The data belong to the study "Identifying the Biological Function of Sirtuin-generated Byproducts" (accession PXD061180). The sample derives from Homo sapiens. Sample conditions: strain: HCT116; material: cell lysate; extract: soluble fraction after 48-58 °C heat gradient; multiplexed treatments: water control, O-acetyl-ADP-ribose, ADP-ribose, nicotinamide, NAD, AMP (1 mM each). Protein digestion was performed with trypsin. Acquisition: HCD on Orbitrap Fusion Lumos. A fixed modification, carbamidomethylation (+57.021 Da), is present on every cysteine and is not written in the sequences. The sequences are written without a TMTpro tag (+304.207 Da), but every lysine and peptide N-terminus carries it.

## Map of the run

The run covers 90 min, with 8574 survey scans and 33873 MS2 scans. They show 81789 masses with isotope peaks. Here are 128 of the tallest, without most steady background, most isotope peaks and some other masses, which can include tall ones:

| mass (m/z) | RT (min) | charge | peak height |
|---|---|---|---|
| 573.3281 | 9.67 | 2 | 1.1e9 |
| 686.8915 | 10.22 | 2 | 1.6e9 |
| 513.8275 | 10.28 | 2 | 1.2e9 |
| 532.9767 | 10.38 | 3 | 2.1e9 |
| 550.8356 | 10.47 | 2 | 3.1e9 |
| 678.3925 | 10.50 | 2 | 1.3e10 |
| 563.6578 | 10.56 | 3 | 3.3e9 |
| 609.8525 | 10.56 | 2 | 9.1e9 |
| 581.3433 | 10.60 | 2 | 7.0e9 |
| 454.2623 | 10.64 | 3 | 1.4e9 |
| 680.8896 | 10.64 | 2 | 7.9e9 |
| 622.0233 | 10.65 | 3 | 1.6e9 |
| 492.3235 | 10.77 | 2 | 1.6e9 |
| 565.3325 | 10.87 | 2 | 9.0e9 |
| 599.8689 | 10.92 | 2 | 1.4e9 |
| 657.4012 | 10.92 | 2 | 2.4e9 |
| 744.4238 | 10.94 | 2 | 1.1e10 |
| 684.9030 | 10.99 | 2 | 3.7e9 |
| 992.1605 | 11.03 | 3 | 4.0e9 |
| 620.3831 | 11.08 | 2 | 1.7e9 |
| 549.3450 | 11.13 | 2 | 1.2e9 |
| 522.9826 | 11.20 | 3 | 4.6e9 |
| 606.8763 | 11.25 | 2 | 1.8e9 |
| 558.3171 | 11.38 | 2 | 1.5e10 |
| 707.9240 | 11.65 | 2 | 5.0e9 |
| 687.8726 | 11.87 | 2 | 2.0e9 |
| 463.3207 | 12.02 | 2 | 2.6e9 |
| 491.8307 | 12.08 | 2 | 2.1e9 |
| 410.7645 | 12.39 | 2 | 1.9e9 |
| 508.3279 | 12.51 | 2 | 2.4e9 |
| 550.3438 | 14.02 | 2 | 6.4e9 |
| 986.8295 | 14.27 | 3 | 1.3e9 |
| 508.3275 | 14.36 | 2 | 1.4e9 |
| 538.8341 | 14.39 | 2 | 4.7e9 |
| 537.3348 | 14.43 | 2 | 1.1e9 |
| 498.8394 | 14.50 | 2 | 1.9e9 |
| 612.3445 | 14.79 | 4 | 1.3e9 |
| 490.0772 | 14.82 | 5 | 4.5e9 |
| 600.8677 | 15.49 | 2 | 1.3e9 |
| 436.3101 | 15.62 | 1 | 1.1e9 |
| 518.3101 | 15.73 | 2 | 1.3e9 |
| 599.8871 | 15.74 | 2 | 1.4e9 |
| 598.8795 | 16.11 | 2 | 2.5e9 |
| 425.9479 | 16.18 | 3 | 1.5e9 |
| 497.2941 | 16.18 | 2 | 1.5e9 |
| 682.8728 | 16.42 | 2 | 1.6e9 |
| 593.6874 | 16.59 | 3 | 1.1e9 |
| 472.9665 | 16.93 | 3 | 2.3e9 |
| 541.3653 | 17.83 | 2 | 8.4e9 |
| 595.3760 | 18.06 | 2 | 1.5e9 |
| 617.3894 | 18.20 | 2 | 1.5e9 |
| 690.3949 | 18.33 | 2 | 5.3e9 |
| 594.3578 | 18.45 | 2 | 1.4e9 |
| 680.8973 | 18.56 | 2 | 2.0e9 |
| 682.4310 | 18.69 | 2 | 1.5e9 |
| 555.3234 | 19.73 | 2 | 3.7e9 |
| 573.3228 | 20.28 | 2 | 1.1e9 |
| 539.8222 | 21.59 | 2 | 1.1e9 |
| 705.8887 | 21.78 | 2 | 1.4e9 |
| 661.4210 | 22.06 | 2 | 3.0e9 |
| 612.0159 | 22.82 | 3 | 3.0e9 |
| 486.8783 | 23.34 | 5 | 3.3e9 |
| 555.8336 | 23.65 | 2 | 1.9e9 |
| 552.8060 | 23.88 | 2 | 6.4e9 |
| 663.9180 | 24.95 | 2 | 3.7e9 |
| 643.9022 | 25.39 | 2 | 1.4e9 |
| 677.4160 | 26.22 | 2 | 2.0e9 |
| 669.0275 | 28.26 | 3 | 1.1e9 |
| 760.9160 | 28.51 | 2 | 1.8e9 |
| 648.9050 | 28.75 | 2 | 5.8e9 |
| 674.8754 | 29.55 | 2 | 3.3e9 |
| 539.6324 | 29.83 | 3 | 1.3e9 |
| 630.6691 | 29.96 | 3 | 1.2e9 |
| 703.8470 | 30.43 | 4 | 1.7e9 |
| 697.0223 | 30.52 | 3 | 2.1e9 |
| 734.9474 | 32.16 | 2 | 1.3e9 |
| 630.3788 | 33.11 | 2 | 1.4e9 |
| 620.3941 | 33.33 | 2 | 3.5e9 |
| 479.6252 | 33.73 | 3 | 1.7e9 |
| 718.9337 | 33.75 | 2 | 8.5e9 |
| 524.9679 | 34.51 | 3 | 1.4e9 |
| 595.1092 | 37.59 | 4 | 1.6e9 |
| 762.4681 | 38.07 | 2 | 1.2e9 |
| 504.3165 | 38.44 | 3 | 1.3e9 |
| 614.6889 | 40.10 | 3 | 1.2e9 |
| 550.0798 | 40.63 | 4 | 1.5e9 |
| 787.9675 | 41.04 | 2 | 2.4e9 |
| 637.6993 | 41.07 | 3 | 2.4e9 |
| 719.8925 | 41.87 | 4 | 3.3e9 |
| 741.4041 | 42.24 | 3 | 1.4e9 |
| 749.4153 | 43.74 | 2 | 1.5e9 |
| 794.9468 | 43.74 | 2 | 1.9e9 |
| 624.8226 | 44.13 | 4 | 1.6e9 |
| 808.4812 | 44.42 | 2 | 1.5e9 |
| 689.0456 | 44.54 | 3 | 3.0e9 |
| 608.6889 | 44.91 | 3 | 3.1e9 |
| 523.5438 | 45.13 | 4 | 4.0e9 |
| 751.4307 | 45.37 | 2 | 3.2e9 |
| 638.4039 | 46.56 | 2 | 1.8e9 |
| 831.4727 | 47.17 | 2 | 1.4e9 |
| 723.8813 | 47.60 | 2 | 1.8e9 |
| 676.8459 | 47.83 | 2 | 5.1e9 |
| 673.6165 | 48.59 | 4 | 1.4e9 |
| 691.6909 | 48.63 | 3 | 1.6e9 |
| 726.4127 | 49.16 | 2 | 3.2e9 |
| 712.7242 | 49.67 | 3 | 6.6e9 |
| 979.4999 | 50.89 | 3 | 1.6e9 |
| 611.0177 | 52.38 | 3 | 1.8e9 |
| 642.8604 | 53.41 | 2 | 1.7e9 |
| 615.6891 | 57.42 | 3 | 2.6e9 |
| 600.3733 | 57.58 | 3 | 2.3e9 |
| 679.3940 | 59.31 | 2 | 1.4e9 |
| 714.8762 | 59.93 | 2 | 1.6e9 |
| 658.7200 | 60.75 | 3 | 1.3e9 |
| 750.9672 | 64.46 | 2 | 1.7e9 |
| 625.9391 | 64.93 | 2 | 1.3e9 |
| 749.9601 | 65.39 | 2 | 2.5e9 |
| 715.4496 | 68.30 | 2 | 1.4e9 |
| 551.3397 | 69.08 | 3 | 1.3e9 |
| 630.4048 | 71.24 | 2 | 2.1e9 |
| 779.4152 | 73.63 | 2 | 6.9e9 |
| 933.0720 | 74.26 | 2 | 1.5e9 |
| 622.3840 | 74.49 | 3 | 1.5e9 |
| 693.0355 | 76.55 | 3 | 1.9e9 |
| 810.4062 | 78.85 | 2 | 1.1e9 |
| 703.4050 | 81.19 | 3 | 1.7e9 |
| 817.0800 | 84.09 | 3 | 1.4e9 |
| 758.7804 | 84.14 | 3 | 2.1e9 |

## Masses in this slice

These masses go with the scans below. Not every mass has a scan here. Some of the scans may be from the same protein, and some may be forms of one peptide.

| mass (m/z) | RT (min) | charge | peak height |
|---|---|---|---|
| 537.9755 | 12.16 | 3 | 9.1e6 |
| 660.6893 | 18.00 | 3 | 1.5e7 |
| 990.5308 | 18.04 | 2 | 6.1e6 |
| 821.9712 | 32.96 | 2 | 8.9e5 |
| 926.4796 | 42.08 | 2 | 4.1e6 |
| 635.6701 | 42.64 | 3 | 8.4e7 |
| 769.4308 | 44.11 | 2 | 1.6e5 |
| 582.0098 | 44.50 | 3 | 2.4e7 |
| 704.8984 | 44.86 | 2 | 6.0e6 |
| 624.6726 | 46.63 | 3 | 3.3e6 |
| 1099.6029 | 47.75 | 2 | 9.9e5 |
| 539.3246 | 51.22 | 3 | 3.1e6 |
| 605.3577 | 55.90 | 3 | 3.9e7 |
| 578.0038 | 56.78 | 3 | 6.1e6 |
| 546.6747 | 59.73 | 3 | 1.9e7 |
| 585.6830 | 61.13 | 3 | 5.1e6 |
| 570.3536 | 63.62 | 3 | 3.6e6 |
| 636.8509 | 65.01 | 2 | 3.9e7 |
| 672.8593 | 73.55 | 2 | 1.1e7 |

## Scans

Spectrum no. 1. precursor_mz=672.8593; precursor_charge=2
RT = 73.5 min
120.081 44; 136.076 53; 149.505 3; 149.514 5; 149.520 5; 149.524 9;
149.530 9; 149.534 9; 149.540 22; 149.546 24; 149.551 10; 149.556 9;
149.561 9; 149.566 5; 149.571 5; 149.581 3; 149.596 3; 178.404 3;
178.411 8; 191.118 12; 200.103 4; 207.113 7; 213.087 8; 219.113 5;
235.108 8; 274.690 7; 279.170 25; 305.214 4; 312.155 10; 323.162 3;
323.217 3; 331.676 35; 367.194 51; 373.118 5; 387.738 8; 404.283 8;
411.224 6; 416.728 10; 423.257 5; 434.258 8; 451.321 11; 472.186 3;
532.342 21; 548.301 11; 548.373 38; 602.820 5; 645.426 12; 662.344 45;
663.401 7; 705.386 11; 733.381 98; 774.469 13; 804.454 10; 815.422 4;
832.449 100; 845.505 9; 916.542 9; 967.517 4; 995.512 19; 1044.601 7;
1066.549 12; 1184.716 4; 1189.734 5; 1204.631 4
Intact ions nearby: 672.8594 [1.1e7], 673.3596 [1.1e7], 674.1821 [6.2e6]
Peptide candidates: {"ENNAVYAFL": "very strong"}
Marked peaks: {"b5": 832.449, "b4": 733.381, "Imm-Y": 136.076, "b3": 662.344, "Imm-F": 120.081, "y2": 279.170, "b6": 995.512, "AF-CO internal": 191.118, "b7": 1066.549, "b2": 548.301, "a4": 705.386, "a5": 804.454, "YA internal": 235.108, "b1": 434.258, "YA-CO internal": 207.113, "AF internal": 219.113, "cleaved tag": 305.214, "a6": 967.517, "b5-NH3": 815.422}

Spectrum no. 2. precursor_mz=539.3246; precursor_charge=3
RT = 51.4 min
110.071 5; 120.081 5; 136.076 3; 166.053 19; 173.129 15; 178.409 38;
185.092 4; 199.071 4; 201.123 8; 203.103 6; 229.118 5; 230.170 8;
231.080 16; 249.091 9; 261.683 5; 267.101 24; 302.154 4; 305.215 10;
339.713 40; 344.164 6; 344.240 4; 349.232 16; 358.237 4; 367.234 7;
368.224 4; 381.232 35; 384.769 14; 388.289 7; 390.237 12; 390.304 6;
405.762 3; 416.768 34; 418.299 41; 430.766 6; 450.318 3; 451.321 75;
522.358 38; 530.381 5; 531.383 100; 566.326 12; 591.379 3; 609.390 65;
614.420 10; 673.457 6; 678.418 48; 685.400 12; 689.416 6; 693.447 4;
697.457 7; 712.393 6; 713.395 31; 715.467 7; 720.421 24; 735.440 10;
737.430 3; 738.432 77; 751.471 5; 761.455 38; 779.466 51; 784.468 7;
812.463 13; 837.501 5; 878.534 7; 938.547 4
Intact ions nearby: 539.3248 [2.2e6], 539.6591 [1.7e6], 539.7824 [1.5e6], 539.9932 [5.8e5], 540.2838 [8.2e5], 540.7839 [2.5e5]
Peptide candidates: {"LLM[Oxidation]TVESAK": "very strong"}
Marked peaks: {"b2": 531.383, "y4": 738.432, "y1": 451.321, "y3": 609.390, "b4": 779.466, "b3": 678.418, "b1": 418.299, "y2": 522.358, "b4-H2O": 761.455, "y4-H2O": 720.421, "M[Oxidation]T-H2O internal": 231.080, "TV-CO internal": 173.129, "b3-CH4SO": 614.420, "cleaved tag": 305.215, "M[Oxidation]T internal": 249.091, "TV internal": 201.123, "b4-CH4SO": 715.467, "b5": 878.534, "a1": 390.304, "y2^2+": 261.683, "VE internal": 229.118, "y5": 837.501, "a4": 751.471, "y6": 938.547, "y3-H2O": 591.379}

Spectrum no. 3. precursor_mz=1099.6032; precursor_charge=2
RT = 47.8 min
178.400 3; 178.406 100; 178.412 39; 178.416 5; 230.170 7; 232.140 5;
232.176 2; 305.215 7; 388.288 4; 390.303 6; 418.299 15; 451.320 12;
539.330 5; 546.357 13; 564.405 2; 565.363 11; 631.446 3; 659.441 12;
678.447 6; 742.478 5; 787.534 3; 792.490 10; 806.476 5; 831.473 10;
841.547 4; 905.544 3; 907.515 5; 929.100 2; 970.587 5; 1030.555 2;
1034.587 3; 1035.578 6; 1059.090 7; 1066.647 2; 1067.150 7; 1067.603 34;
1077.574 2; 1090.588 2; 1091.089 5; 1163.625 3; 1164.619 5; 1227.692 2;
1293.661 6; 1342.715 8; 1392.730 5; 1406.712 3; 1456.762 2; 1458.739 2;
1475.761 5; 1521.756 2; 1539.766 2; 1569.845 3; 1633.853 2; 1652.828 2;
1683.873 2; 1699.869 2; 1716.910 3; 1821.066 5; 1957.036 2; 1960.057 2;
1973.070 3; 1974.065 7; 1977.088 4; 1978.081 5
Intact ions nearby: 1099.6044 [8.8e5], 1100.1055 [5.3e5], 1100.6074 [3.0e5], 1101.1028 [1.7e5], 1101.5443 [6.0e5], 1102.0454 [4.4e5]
Peptide candidates: {"LQLM[Oxidation]VEEQDNLNK": "very strong"}
Marked peaks: {"parent-CH4SO^2+": 1067.603, "b1": 418.299, "b2": 546.357, "y1": 451.320, "b3": 659.441, "y2": 565.363, "y4": 792.490, "b9-CH4SO": 1342.715, "cleaved tag": 305.215, "y8": 1293.661, "y6": 1035.578, "a1": 390.303, "y3": 678.447, "parent-NH3^2+": 1091.089, "b4-CH4SO": 742.478, "y9": 1392.730, "y7": 1164.619, "y10-CH4SO": 1475.761, "y5": 907.515, "b4": 806.476, "b6-CH4SO": 970.587, "b5-CH4SO": 841.547, "b5": 905.544, "b7": 1163.625, "y12-CH4SO": 1716.910, "a3": 631.446, "b9": 1406.712, "b11-CH4SO": 1569.845, "b6": 1034.587, "y10-H2O": 1521.756, "b10-CH4SO": 1456.762, "y10": 1539.766, "parent-H2O^2+": 1090.588, "b8-CH4SO": 1227.692, "b11": 1633.853}

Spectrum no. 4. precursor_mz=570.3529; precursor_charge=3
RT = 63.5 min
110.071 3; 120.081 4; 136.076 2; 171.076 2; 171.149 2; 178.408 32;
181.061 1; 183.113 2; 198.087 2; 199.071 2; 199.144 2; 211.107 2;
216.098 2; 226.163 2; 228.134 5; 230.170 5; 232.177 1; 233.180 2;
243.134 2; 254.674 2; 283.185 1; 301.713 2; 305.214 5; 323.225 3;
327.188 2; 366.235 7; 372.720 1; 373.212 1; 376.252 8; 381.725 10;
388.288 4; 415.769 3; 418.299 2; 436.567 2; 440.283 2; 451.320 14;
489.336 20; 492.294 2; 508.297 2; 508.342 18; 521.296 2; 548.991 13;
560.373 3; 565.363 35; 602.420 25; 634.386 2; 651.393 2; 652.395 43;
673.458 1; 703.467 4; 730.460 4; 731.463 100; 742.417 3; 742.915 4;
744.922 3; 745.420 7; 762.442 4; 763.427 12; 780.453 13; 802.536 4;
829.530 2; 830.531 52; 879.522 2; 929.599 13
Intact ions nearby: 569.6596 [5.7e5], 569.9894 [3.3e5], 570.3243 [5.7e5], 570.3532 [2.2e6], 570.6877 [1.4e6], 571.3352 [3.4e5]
Peptide candidates: {"ALLEVVQSGGK": "very strong"}
Marked peaks: {"b4": 731.463, "b5": 830.531, "y4": 652.395, "y3": 565.363, "b3": 602.420, "b2": 489.336, "y2": 508.342, "y1": 451.320, "y5": 780.453, "b6": 929.599, "y5-NH3": 763.427, "y5-H2O^2+": 381.725, "b1": 376.252, "VQ internal": 228.134, "cleaved tag": 305.214, "y5-H2O": 762.442, "a4": 703.467, "a5": 802.536, "QS-H2O internal": 198.087, "LE internal": 243.134, "QS internal": 216.098, "y4-H2O": 634.386, "VV-CO internal": 171.149, "y2^2+": 254.674, "y6": 879.522, "y1^2+": 226.163, "VV internal": 199.144, "y3^2+": 283.185}

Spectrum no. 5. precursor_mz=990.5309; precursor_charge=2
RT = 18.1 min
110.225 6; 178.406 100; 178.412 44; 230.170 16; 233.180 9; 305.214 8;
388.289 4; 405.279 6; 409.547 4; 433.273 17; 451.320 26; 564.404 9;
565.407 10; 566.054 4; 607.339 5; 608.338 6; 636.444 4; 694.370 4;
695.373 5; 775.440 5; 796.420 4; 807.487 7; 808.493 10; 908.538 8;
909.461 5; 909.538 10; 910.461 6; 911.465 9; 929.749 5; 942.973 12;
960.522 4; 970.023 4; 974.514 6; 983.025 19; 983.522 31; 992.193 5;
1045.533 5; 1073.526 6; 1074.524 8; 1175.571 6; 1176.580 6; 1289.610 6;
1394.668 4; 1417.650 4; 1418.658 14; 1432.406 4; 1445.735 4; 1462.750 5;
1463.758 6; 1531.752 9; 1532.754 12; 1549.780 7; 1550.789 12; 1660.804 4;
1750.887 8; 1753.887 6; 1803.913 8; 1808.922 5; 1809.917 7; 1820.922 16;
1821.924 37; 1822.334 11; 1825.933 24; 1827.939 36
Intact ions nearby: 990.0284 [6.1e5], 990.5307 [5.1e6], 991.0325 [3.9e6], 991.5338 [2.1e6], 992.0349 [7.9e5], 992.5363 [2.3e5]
Peptide candidates: {"QSSSTNYTNELK": "strong"}
Marked peaks: {"y1": 451.320, "b1": 433.273, "y2": 564.404, "y5": 908.538, "cleaved tag": 305.214, "y4": 807.487, "a1": 405.279, "b3": 607.339, "b6": 909.461, "b4": 694.370}

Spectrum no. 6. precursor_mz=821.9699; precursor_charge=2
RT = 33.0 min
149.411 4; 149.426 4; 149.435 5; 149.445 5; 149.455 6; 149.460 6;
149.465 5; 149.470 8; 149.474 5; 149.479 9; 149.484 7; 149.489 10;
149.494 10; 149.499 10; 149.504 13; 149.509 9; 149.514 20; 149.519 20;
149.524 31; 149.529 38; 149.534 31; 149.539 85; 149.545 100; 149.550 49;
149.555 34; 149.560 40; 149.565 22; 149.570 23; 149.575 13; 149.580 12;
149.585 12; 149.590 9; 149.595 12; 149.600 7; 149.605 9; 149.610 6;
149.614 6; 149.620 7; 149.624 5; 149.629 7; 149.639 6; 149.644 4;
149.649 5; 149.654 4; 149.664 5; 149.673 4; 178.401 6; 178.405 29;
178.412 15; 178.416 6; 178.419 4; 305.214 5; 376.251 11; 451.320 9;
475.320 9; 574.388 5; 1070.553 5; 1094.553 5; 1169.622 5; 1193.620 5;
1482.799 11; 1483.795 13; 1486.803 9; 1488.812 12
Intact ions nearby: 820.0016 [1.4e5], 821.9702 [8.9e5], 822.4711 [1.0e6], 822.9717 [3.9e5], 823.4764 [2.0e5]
Peptide candidates: unassigned

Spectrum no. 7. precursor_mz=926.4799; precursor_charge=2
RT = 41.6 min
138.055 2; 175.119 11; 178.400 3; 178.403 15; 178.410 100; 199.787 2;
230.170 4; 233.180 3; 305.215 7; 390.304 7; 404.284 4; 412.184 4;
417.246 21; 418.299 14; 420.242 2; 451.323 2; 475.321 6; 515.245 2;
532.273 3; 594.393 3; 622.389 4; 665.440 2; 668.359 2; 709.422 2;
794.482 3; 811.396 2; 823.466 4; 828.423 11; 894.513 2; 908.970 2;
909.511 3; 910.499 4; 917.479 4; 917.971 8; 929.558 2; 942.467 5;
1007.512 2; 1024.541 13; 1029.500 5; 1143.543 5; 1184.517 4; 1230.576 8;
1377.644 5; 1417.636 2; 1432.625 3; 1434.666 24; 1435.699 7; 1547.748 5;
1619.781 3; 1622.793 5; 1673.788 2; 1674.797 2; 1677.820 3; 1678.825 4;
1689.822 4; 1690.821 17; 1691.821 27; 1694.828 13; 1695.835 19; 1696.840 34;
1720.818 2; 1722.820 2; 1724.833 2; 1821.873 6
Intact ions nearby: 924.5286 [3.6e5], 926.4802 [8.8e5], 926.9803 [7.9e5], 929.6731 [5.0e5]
Peptide candidates: {"LGFSNSNPAQDLER": "very strong"}
Marked peaks: {"y13": 1434.666, "y3": 417.246, "b1": 418.299, "b7": 1024.541, "y1": 175.119, "y7": 828.423, "parent-NH3^2+": 917.971, "y11": 1230.576, "a1": 390.304, "cleaved tag": 305.215, "b2": 475.321, "y9": 1029.500, "y8": 942.467, "y10": 1143.543, "y12": 1377.644, "b6": 910.499, "parent-H2O^2+": 917.479, "b5": 823.466, "b3": 622.389, "PAQD internal": 412.184, "y4": 532.273, "a3": 594.393, "b4": 709.422, "b7-NH3": 1007.512, "y7-NH3": 811.396, "y13-NH3": 1417.636}

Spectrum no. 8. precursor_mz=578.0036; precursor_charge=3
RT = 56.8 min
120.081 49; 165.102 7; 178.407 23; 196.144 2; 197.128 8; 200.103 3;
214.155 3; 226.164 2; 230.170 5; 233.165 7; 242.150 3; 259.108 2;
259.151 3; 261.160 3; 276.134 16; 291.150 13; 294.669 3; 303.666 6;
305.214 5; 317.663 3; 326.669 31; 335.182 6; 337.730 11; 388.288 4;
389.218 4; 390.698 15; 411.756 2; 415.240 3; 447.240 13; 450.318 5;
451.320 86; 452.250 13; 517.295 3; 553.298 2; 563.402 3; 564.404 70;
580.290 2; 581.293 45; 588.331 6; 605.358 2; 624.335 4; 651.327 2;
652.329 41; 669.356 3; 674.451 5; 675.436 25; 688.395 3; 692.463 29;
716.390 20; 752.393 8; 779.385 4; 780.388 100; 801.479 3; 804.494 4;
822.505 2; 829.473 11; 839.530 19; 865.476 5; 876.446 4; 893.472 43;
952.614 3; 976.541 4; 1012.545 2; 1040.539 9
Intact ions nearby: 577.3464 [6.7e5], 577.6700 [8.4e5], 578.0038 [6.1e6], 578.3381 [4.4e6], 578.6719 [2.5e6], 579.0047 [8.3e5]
Peptide candidates: {"M[Oxidation]EAQLFQLK": "very strong"}
Marked peaks: {"b4": 780.388, "y1": 451.320, "y2": 564.404, "Imm-F": 120.081, "b2": 581.293, "b5": 893.472, "b3": 652.329, "y3": 692.463, "y3-NH3": 675.436, "b4-CH4SO": 716.390, "y4": 839.530, "FQ internal": 276.134, "b1": 452.250, "b5-CH4SO": 829.473, "b6": 1040.539, "a4": 752.393, "LF-CO internal": 233.165, "b3-CH4SO": 588.331, "cleaved tag": 305.214, "y3-H2O": 674.451, "a5": 865.476, "b6-CH4SO": 976.541, "a3": 624.335, "QLF internal": 389.218, "b5-NH3": 876.446, "LF internal": 261.160, "QL-CO internal": 214.155, "y5": 952.614, "b2-CH4SO": 517.295, "AQ internal": 200.103, "QL internal": 242.150, "a2": 553.298, "y4-NH3^2+": 411.756, "y4-NH3": 822.505, "a6": 1012.545, "y1^2+": 226.164}

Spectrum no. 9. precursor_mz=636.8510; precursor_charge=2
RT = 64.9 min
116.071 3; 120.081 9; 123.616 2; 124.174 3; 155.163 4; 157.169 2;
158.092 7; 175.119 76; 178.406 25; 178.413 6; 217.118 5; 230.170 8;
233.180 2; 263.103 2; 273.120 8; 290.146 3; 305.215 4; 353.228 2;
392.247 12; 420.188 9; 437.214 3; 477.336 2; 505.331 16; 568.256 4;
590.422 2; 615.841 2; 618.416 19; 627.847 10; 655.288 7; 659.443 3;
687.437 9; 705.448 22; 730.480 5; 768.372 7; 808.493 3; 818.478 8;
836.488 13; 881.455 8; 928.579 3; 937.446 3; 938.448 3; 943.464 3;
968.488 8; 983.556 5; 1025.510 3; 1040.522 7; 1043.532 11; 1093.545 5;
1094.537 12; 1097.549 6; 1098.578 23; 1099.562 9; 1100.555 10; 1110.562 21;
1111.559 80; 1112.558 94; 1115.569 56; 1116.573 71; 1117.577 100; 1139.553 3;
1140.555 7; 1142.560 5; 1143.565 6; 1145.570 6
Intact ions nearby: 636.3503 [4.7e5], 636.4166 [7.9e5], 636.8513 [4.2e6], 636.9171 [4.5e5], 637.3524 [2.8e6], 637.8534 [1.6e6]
Peptide candidates: {"SIISMFDR": "very strong"}
Marked peaks: {"y1": 175.119, "b7": 1098.578, "b4": 705.448, "b3": 618.416, "b2": 505.331, "b5": 836.488, "b1": 392.247, "parent-H2O^2+": 627.847, "b4-H2O": 687.437, "Imm-F": 120.081, "y3-NH3": 420.188, "y7": 881.455, "y2-NH3": 273.120, "b5-H2O": 818.478, "y1-NH3": 158.092, "y5": 655.288, "y6": 768.372, "b6": 983.556, "y4": 568.256, "cleaved tag": 305.215, "a5": 808.493, "y3": 437.214, "y2": 290.146, "a2": 477.336, "a3": 590.422}

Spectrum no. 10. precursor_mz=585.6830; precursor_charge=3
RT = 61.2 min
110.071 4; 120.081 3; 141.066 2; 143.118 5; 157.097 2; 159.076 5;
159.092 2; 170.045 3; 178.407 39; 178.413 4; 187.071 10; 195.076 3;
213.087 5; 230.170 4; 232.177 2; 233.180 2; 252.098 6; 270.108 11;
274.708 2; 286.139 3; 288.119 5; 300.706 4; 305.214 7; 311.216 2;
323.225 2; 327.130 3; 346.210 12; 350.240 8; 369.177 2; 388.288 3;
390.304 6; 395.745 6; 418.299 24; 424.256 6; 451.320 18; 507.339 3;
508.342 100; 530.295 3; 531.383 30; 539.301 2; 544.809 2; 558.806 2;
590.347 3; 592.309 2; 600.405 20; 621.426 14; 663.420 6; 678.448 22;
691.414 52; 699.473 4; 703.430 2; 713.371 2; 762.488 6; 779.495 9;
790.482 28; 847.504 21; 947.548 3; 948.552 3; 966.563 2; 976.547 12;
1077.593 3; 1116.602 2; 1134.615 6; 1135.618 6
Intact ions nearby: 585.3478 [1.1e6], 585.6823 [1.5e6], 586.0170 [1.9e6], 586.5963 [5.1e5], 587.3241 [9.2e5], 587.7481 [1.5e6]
Peptide candidates: {"ILCVGETGIGK": "strong"}
Marked peaks: {"y2": 508.342, "b3": 691.414, "b2": 531.383, "b4": 790.482, "b1": 418.299, "y4": 678.448, "b5": 847.504, "y1": 451.320, "y3": 621.426, "b6": 976.547, "GET-H2O internal": 270.108, "GE internal": 187.071, "y5": 779.495, "cleaved tag": 305.214, "b8": 1134.615, "b8 M+1": 1135.618, "a3": 663.420, "a1": 390.304, "a4": 762.488, "TG internal": 159.076, "GET internal": 288.119, "VGE internal": 286.139, "b7": 1077.593, "a6": 948.552, "y7-H2O": 947.548, "b8-H2O": 1116.602, "VG internal": 157.097, "TG-H2O internal": 141.066, "y3^2+": 311.216}

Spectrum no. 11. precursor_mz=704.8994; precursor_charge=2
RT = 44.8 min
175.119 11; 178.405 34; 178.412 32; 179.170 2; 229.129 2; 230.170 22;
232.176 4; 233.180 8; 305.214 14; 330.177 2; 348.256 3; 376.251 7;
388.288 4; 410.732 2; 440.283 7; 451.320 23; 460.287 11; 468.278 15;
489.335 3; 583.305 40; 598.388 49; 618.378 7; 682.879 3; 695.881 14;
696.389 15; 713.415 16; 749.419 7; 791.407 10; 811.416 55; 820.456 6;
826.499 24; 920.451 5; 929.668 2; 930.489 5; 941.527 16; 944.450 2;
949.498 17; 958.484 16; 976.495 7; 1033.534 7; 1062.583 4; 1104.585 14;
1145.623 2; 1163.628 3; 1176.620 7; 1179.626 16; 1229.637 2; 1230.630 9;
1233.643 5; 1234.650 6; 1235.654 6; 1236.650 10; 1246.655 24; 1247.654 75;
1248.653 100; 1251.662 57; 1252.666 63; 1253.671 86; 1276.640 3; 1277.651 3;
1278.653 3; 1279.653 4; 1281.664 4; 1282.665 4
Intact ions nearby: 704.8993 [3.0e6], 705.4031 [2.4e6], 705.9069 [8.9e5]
Peptide candidates: {"ALEMAELTAR": "strong"}
Marked peaks: {"b6": 949.498, "parent-H2O^2+ M+1": 696.389, "parent-H2O^2+": 695.881, "cleaved tag": 305.214, "y1": 175.119, "y4": 460.287, "y7": 791.407, "y9": 1033.534, "b1": 376.251, "b3": 618.378, "b4": 749.419, "b5": 820.456, "y8": 920.451, "b7": 1062.583, "a1": 348.256, "b8": 1163.628, "b2": 489.335, "b8-H2O": 1145.623, "y2-NH3": 229.129, "y3-NH3": 330.177}

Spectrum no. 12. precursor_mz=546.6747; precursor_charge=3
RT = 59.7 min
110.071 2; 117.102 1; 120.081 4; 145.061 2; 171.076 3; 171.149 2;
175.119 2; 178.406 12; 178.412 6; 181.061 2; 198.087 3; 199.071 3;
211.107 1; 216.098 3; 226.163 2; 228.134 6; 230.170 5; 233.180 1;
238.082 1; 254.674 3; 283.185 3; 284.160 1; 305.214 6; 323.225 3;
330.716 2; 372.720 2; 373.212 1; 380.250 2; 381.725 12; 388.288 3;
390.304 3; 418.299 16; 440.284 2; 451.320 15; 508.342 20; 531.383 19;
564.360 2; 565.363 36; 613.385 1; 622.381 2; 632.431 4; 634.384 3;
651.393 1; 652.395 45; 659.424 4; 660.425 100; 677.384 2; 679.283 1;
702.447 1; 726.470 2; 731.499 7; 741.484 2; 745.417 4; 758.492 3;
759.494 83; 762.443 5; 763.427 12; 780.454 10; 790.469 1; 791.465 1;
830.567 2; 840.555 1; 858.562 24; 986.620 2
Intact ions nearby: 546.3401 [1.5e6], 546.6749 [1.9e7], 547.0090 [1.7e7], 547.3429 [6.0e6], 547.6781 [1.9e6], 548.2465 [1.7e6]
Relative to scan 4, the neutral mass is about 71.03 Da lighter. Shared peaks include scan 4's y1, y1^2+, y2, y2^2+, y3, y3^2+, y4 and y5. Shifted by that mass: that scan's b2 to 418.299 (b1 here), b3 to 531.383 (b2 here), b4 to 660.425 (b3 here), b5 to 759.494 (b4 here), b6 to 858.562 (b5 here).
Peptide candidates: {"LLEVVQSGGK": "very strong"}
Marked peaks: {"b3": 660.425, "b4": 759.494, "y4": 652.395, "y3": 565.363, "b5": 858.562, "y2": 508.342, "b2": 531.383, "b1": 418.299, "y1": 451.320, "y5-NH3": 763.427, "y5-H2O^2+": 381.725, "y5": 780.454, "a4": 731.499, "VQ internal": 228.134, "cleaved tag": 305.214, "y5-H2O": 762.443, "a3": 632.431, "y2^2+": 254.674, "a1": 390.304, "QS internal": 216.098, "y4-H2O": 634.384, "QS-H2O internal": 198.087, "y3^2+": 283.185, "a5": 830.567, "y1^2+": 226.163, "b4-H2O": 741.484, "SG internal": 145.061, "b6": 986.620, "b5-H2O": 840.555}

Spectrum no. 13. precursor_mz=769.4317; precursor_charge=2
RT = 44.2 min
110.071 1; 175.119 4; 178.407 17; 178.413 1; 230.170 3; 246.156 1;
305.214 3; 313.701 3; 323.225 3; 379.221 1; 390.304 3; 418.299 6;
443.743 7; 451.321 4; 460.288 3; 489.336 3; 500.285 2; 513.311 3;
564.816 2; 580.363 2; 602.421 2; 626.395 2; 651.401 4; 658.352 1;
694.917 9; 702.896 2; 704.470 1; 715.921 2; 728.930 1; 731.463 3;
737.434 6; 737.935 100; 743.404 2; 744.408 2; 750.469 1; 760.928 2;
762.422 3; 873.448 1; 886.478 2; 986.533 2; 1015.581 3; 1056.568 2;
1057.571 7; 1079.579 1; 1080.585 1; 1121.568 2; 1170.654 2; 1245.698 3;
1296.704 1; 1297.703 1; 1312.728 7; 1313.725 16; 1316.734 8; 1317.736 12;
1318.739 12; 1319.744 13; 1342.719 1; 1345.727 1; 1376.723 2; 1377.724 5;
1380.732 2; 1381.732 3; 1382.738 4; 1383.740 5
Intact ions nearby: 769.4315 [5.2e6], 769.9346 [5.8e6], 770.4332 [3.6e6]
Peptide candidates: {"LALEM[Oxidation]AELTAR": "strong"}
Marked peaks: {"parent-CH4SO^2+": 737.434, "b1": 418.299, "y1": 175.119, "b2": 489.336, "cleaved tag": 305.214, "y4": 460.288, "a1": 390.304, "b4": 731.463, "y10-CH4SO": 1056.568, "b3": 602.421, "y7-CH4SO": 743.404, "parent-NH3^2+": 760.928, "y2": 246.156, "b10-H2O": 1345.727}

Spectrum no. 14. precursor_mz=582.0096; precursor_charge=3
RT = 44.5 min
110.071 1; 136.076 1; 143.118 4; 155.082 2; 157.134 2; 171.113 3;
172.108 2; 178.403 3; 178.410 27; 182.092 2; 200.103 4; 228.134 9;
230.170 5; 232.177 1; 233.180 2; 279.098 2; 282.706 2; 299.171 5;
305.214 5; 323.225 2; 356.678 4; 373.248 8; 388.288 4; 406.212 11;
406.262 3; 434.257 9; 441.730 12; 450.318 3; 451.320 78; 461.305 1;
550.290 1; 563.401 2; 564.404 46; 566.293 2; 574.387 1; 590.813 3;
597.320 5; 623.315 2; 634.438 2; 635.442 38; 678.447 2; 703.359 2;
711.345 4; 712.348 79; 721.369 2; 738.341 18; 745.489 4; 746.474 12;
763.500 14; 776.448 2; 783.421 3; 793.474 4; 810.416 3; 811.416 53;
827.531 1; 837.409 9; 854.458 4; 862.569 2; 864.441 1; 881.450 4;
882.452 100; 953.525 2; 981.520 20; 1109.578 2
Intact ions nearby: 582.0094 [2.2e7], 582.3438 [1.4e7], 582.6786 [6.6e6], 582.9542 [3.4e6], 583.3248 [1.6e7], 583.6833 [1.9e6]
Peptide candidates: {"EYDVAVQAIK": "very strong"}
Marked peaks: {"b5": 882.452, "b3": 712.348, "y1": 451.320, "b4": 811.416, "y2": 564.404, "y3": 635.442, "b6": 981.520, "y4": 763.500, "y4-NH3": 746.474, "VQ internal": 228.134, "b1": 434.257, "cleaved tag": 305.214, "AVQ internal": 299.171, "b2": 597.320, "a5": 854.458, "VA-CO internal": 143.118, "QA internal": 200.103, "y4-H2O": 745.489, "VA internal": 171.113, "a1": 406.262, "a4": 783.421, "QA-CO internal": 172.108, "a6": 953.525, "y5": 862.569, "y2^2+": 282.706, "YD internal": 279.098, "b7": 1109.578, "b5-H2O": 864.441, "Imm-Y": 136.076}

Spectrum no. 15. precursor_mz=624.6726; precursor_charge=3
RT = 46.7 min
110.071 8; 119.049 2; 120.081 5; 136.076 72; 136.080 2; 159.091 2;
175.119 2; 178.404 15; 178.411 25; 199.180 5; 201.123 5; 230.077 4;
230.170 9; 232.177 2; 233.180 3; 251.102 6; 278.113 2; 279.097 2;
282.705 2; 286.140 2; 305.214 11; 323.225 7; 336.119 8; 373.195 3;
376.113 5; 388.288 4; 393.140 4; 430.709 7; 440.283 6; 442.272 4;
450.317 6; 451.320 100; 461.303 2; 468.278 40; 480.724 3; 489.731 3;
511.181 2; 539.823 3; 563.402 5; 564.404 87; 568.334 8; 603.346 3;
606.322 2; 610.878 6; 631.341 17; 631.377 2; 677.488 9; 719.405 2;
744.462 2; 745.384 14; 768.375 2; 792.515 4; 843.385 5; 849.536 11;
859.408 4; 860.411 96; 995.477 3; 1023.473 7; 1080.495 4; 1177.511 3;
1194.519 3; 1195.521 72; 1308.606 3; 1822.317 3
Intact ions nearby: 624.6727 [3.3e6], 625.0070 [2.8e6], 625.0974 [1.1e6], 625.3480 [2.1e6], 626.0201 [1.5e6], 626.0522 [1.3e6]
Peptide candidates: {"YYNDYGDIIK": "very strong"}
Marked peaks: {"y1": 451.320, "b4": 860.411, "y2": 564.404, "b7": 1195.521, "Imm-Y": 136.076, "b1": 468.278, "b2": 631.341, "b3": 745.384, "y5": 849.536, "cleaved tag": 305.214, "y3": 677.488, "DYG internal": 336.119, "b5": 1023.473, "a1": 440.283, "DY-CO internal": 251.102, "b4-NH3": 843.385, "b6": 1080.495, "y4": 792.515, "YND internal": 393.140, "ND internal": 230.077, "b8": 1308.606, "b7-H2O": 1177.511, "a2": 603.346, "a5": 995.477, "y2^2+": 282.705, "DY internal": 279.097, "YN internal": 278.113, "GDI internal": 286.140}

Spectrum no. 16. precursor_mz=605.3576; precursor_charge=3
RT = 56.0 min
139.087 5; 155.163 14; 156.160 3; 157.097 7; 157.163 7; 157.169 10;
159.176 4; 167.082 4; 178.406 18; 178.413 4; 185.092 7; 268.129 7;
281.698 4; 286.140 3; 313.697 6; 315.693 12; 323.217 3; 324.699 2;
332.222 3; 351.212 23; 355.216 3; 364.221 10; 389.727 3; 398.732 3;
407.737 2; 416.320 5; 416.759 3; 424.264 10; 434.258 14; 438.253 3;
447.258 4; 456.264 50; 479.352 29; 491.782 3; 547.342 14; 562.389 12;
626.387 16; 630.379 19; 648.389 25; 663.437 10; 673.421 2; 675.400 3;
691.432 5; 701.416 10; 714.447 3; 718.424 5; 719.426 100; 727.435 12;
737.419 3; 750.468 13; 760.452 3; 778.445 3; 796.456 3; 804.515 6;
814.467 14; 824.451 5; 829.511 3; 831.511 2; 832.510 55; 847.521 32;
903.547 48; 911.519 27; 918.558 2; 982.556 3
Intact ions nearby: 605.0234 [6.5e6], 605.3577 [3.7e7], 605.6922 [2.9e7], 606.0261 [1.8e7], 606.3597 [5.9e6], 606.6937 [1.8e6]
Peptide candidates: {"EITALAPSIM[Dioxidation]K": "strong"}
Marked peaks: {"b4": 719.426, "b5": 832.510, "y5^2+": 456.264, "b6": 903.547, "y5": 911.519, "b3": 648.389, "b3-H2O": 630.379, "y4": 814.467, "b1": 434.258, "b2": 547.342, "y3": 727.435, "y3^2+": 364.221, "b4-H2O": 701.416, "PS internal": 185.092, "PS-CO internal": 157.097, "a5": 804.515, "a4": 691.432, "PS-H2O internal": 167.082, "y5-H2O^2+": 447.258, "y4-H2O^2+": 398.732, "y6^2+": 491.782, "y6": 982.556, "y4-H2O": 796.456, "y4^2+": 407.737}

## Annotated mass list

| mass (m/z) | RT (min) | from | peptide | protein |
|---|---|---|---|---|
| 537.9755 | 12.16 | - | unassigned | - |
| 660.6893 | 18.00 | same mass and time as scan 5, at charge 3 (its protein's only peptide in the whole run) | QSSSTNYTNELK | LIMA1 (rests on one peptide) |
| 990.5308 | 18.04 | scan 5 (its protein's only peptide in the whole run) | QSSSTNYTNELK | LIMA1 (rests on one peptide) |
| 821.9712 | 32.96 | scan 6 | unassigned | - |
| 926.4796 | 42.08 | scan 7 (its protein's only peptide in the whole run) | LGFSNSNPAQDLER | ELMO3 (rests on one peptide) |
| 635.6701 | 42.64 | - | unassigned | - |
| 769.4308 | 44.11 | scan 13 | LALEM[Oxidation]AELTAR | MSN |
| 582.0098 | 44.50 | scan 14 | EYDVAVQAIK | STAG2 |
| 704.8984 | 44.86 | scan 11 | ALEMAELTAR | MSN |
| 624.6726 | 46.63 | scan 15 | YYNDYGDIIK | STAG2 (or a close relative) |
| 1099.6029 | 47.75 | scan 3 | LQLM[Oxidation]VEEQDNLNK | GCC2 |
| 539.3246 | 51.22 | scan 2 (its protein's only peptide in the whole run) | LLM[Oxidation]TVESAK | SETD3 (rests on one peptide) |
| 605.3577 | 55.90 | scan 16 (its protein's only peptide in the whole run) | EITALAPSIM[Dioxidation]K | POTEKP (rests on one peptide) |
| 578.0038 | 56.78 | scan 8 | M[Oxidation]EAQLFQLK | GCC2 |
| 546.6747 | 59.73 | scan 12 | LLEVVQSGGK | PSMA7 (or a close relative) |
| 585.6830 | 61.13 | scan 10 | ILCVGETGIGK | SEPTIN10 (or a close relative) |
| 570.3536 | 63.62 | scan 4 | ALLEVVQSGGK | PSMA7 (or a close relative) |
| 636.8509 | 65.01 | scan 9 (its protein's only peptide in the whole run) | SIISMFDR | PDCD6 (rests on one peptide) |
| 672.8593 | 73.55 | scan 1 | ENNAVYAFL | SH3BGRL |

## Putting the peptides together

- Scans 3 and 8: 2 peptides of GRIP and coiled-coil domain-containing protein 2 (GCC2, Q8IWJ2). These scans cover residues 731-743 and 1468-1476 of its 1684 residues.
- Scans 4 and 12: 2 peptides of Proteasome subunit alpha type-7 (PSMA7, O14818). These scans cover residues 194-204 of its 248 residues. Each could also come from a close relative.
- Scans 11 and 13: 2 peptides of Moesin (MSN, P26038). These scans cover residues 417-427 of its 577 residues.
- Scans 14 and 15: 2 peptides of Cohesin subunit SA-2 (STAG2, Q8N3U4). These scans cover residues 383-392 and 892-901 of its 1231 residues. 1 of the peptides could also come from a close relative.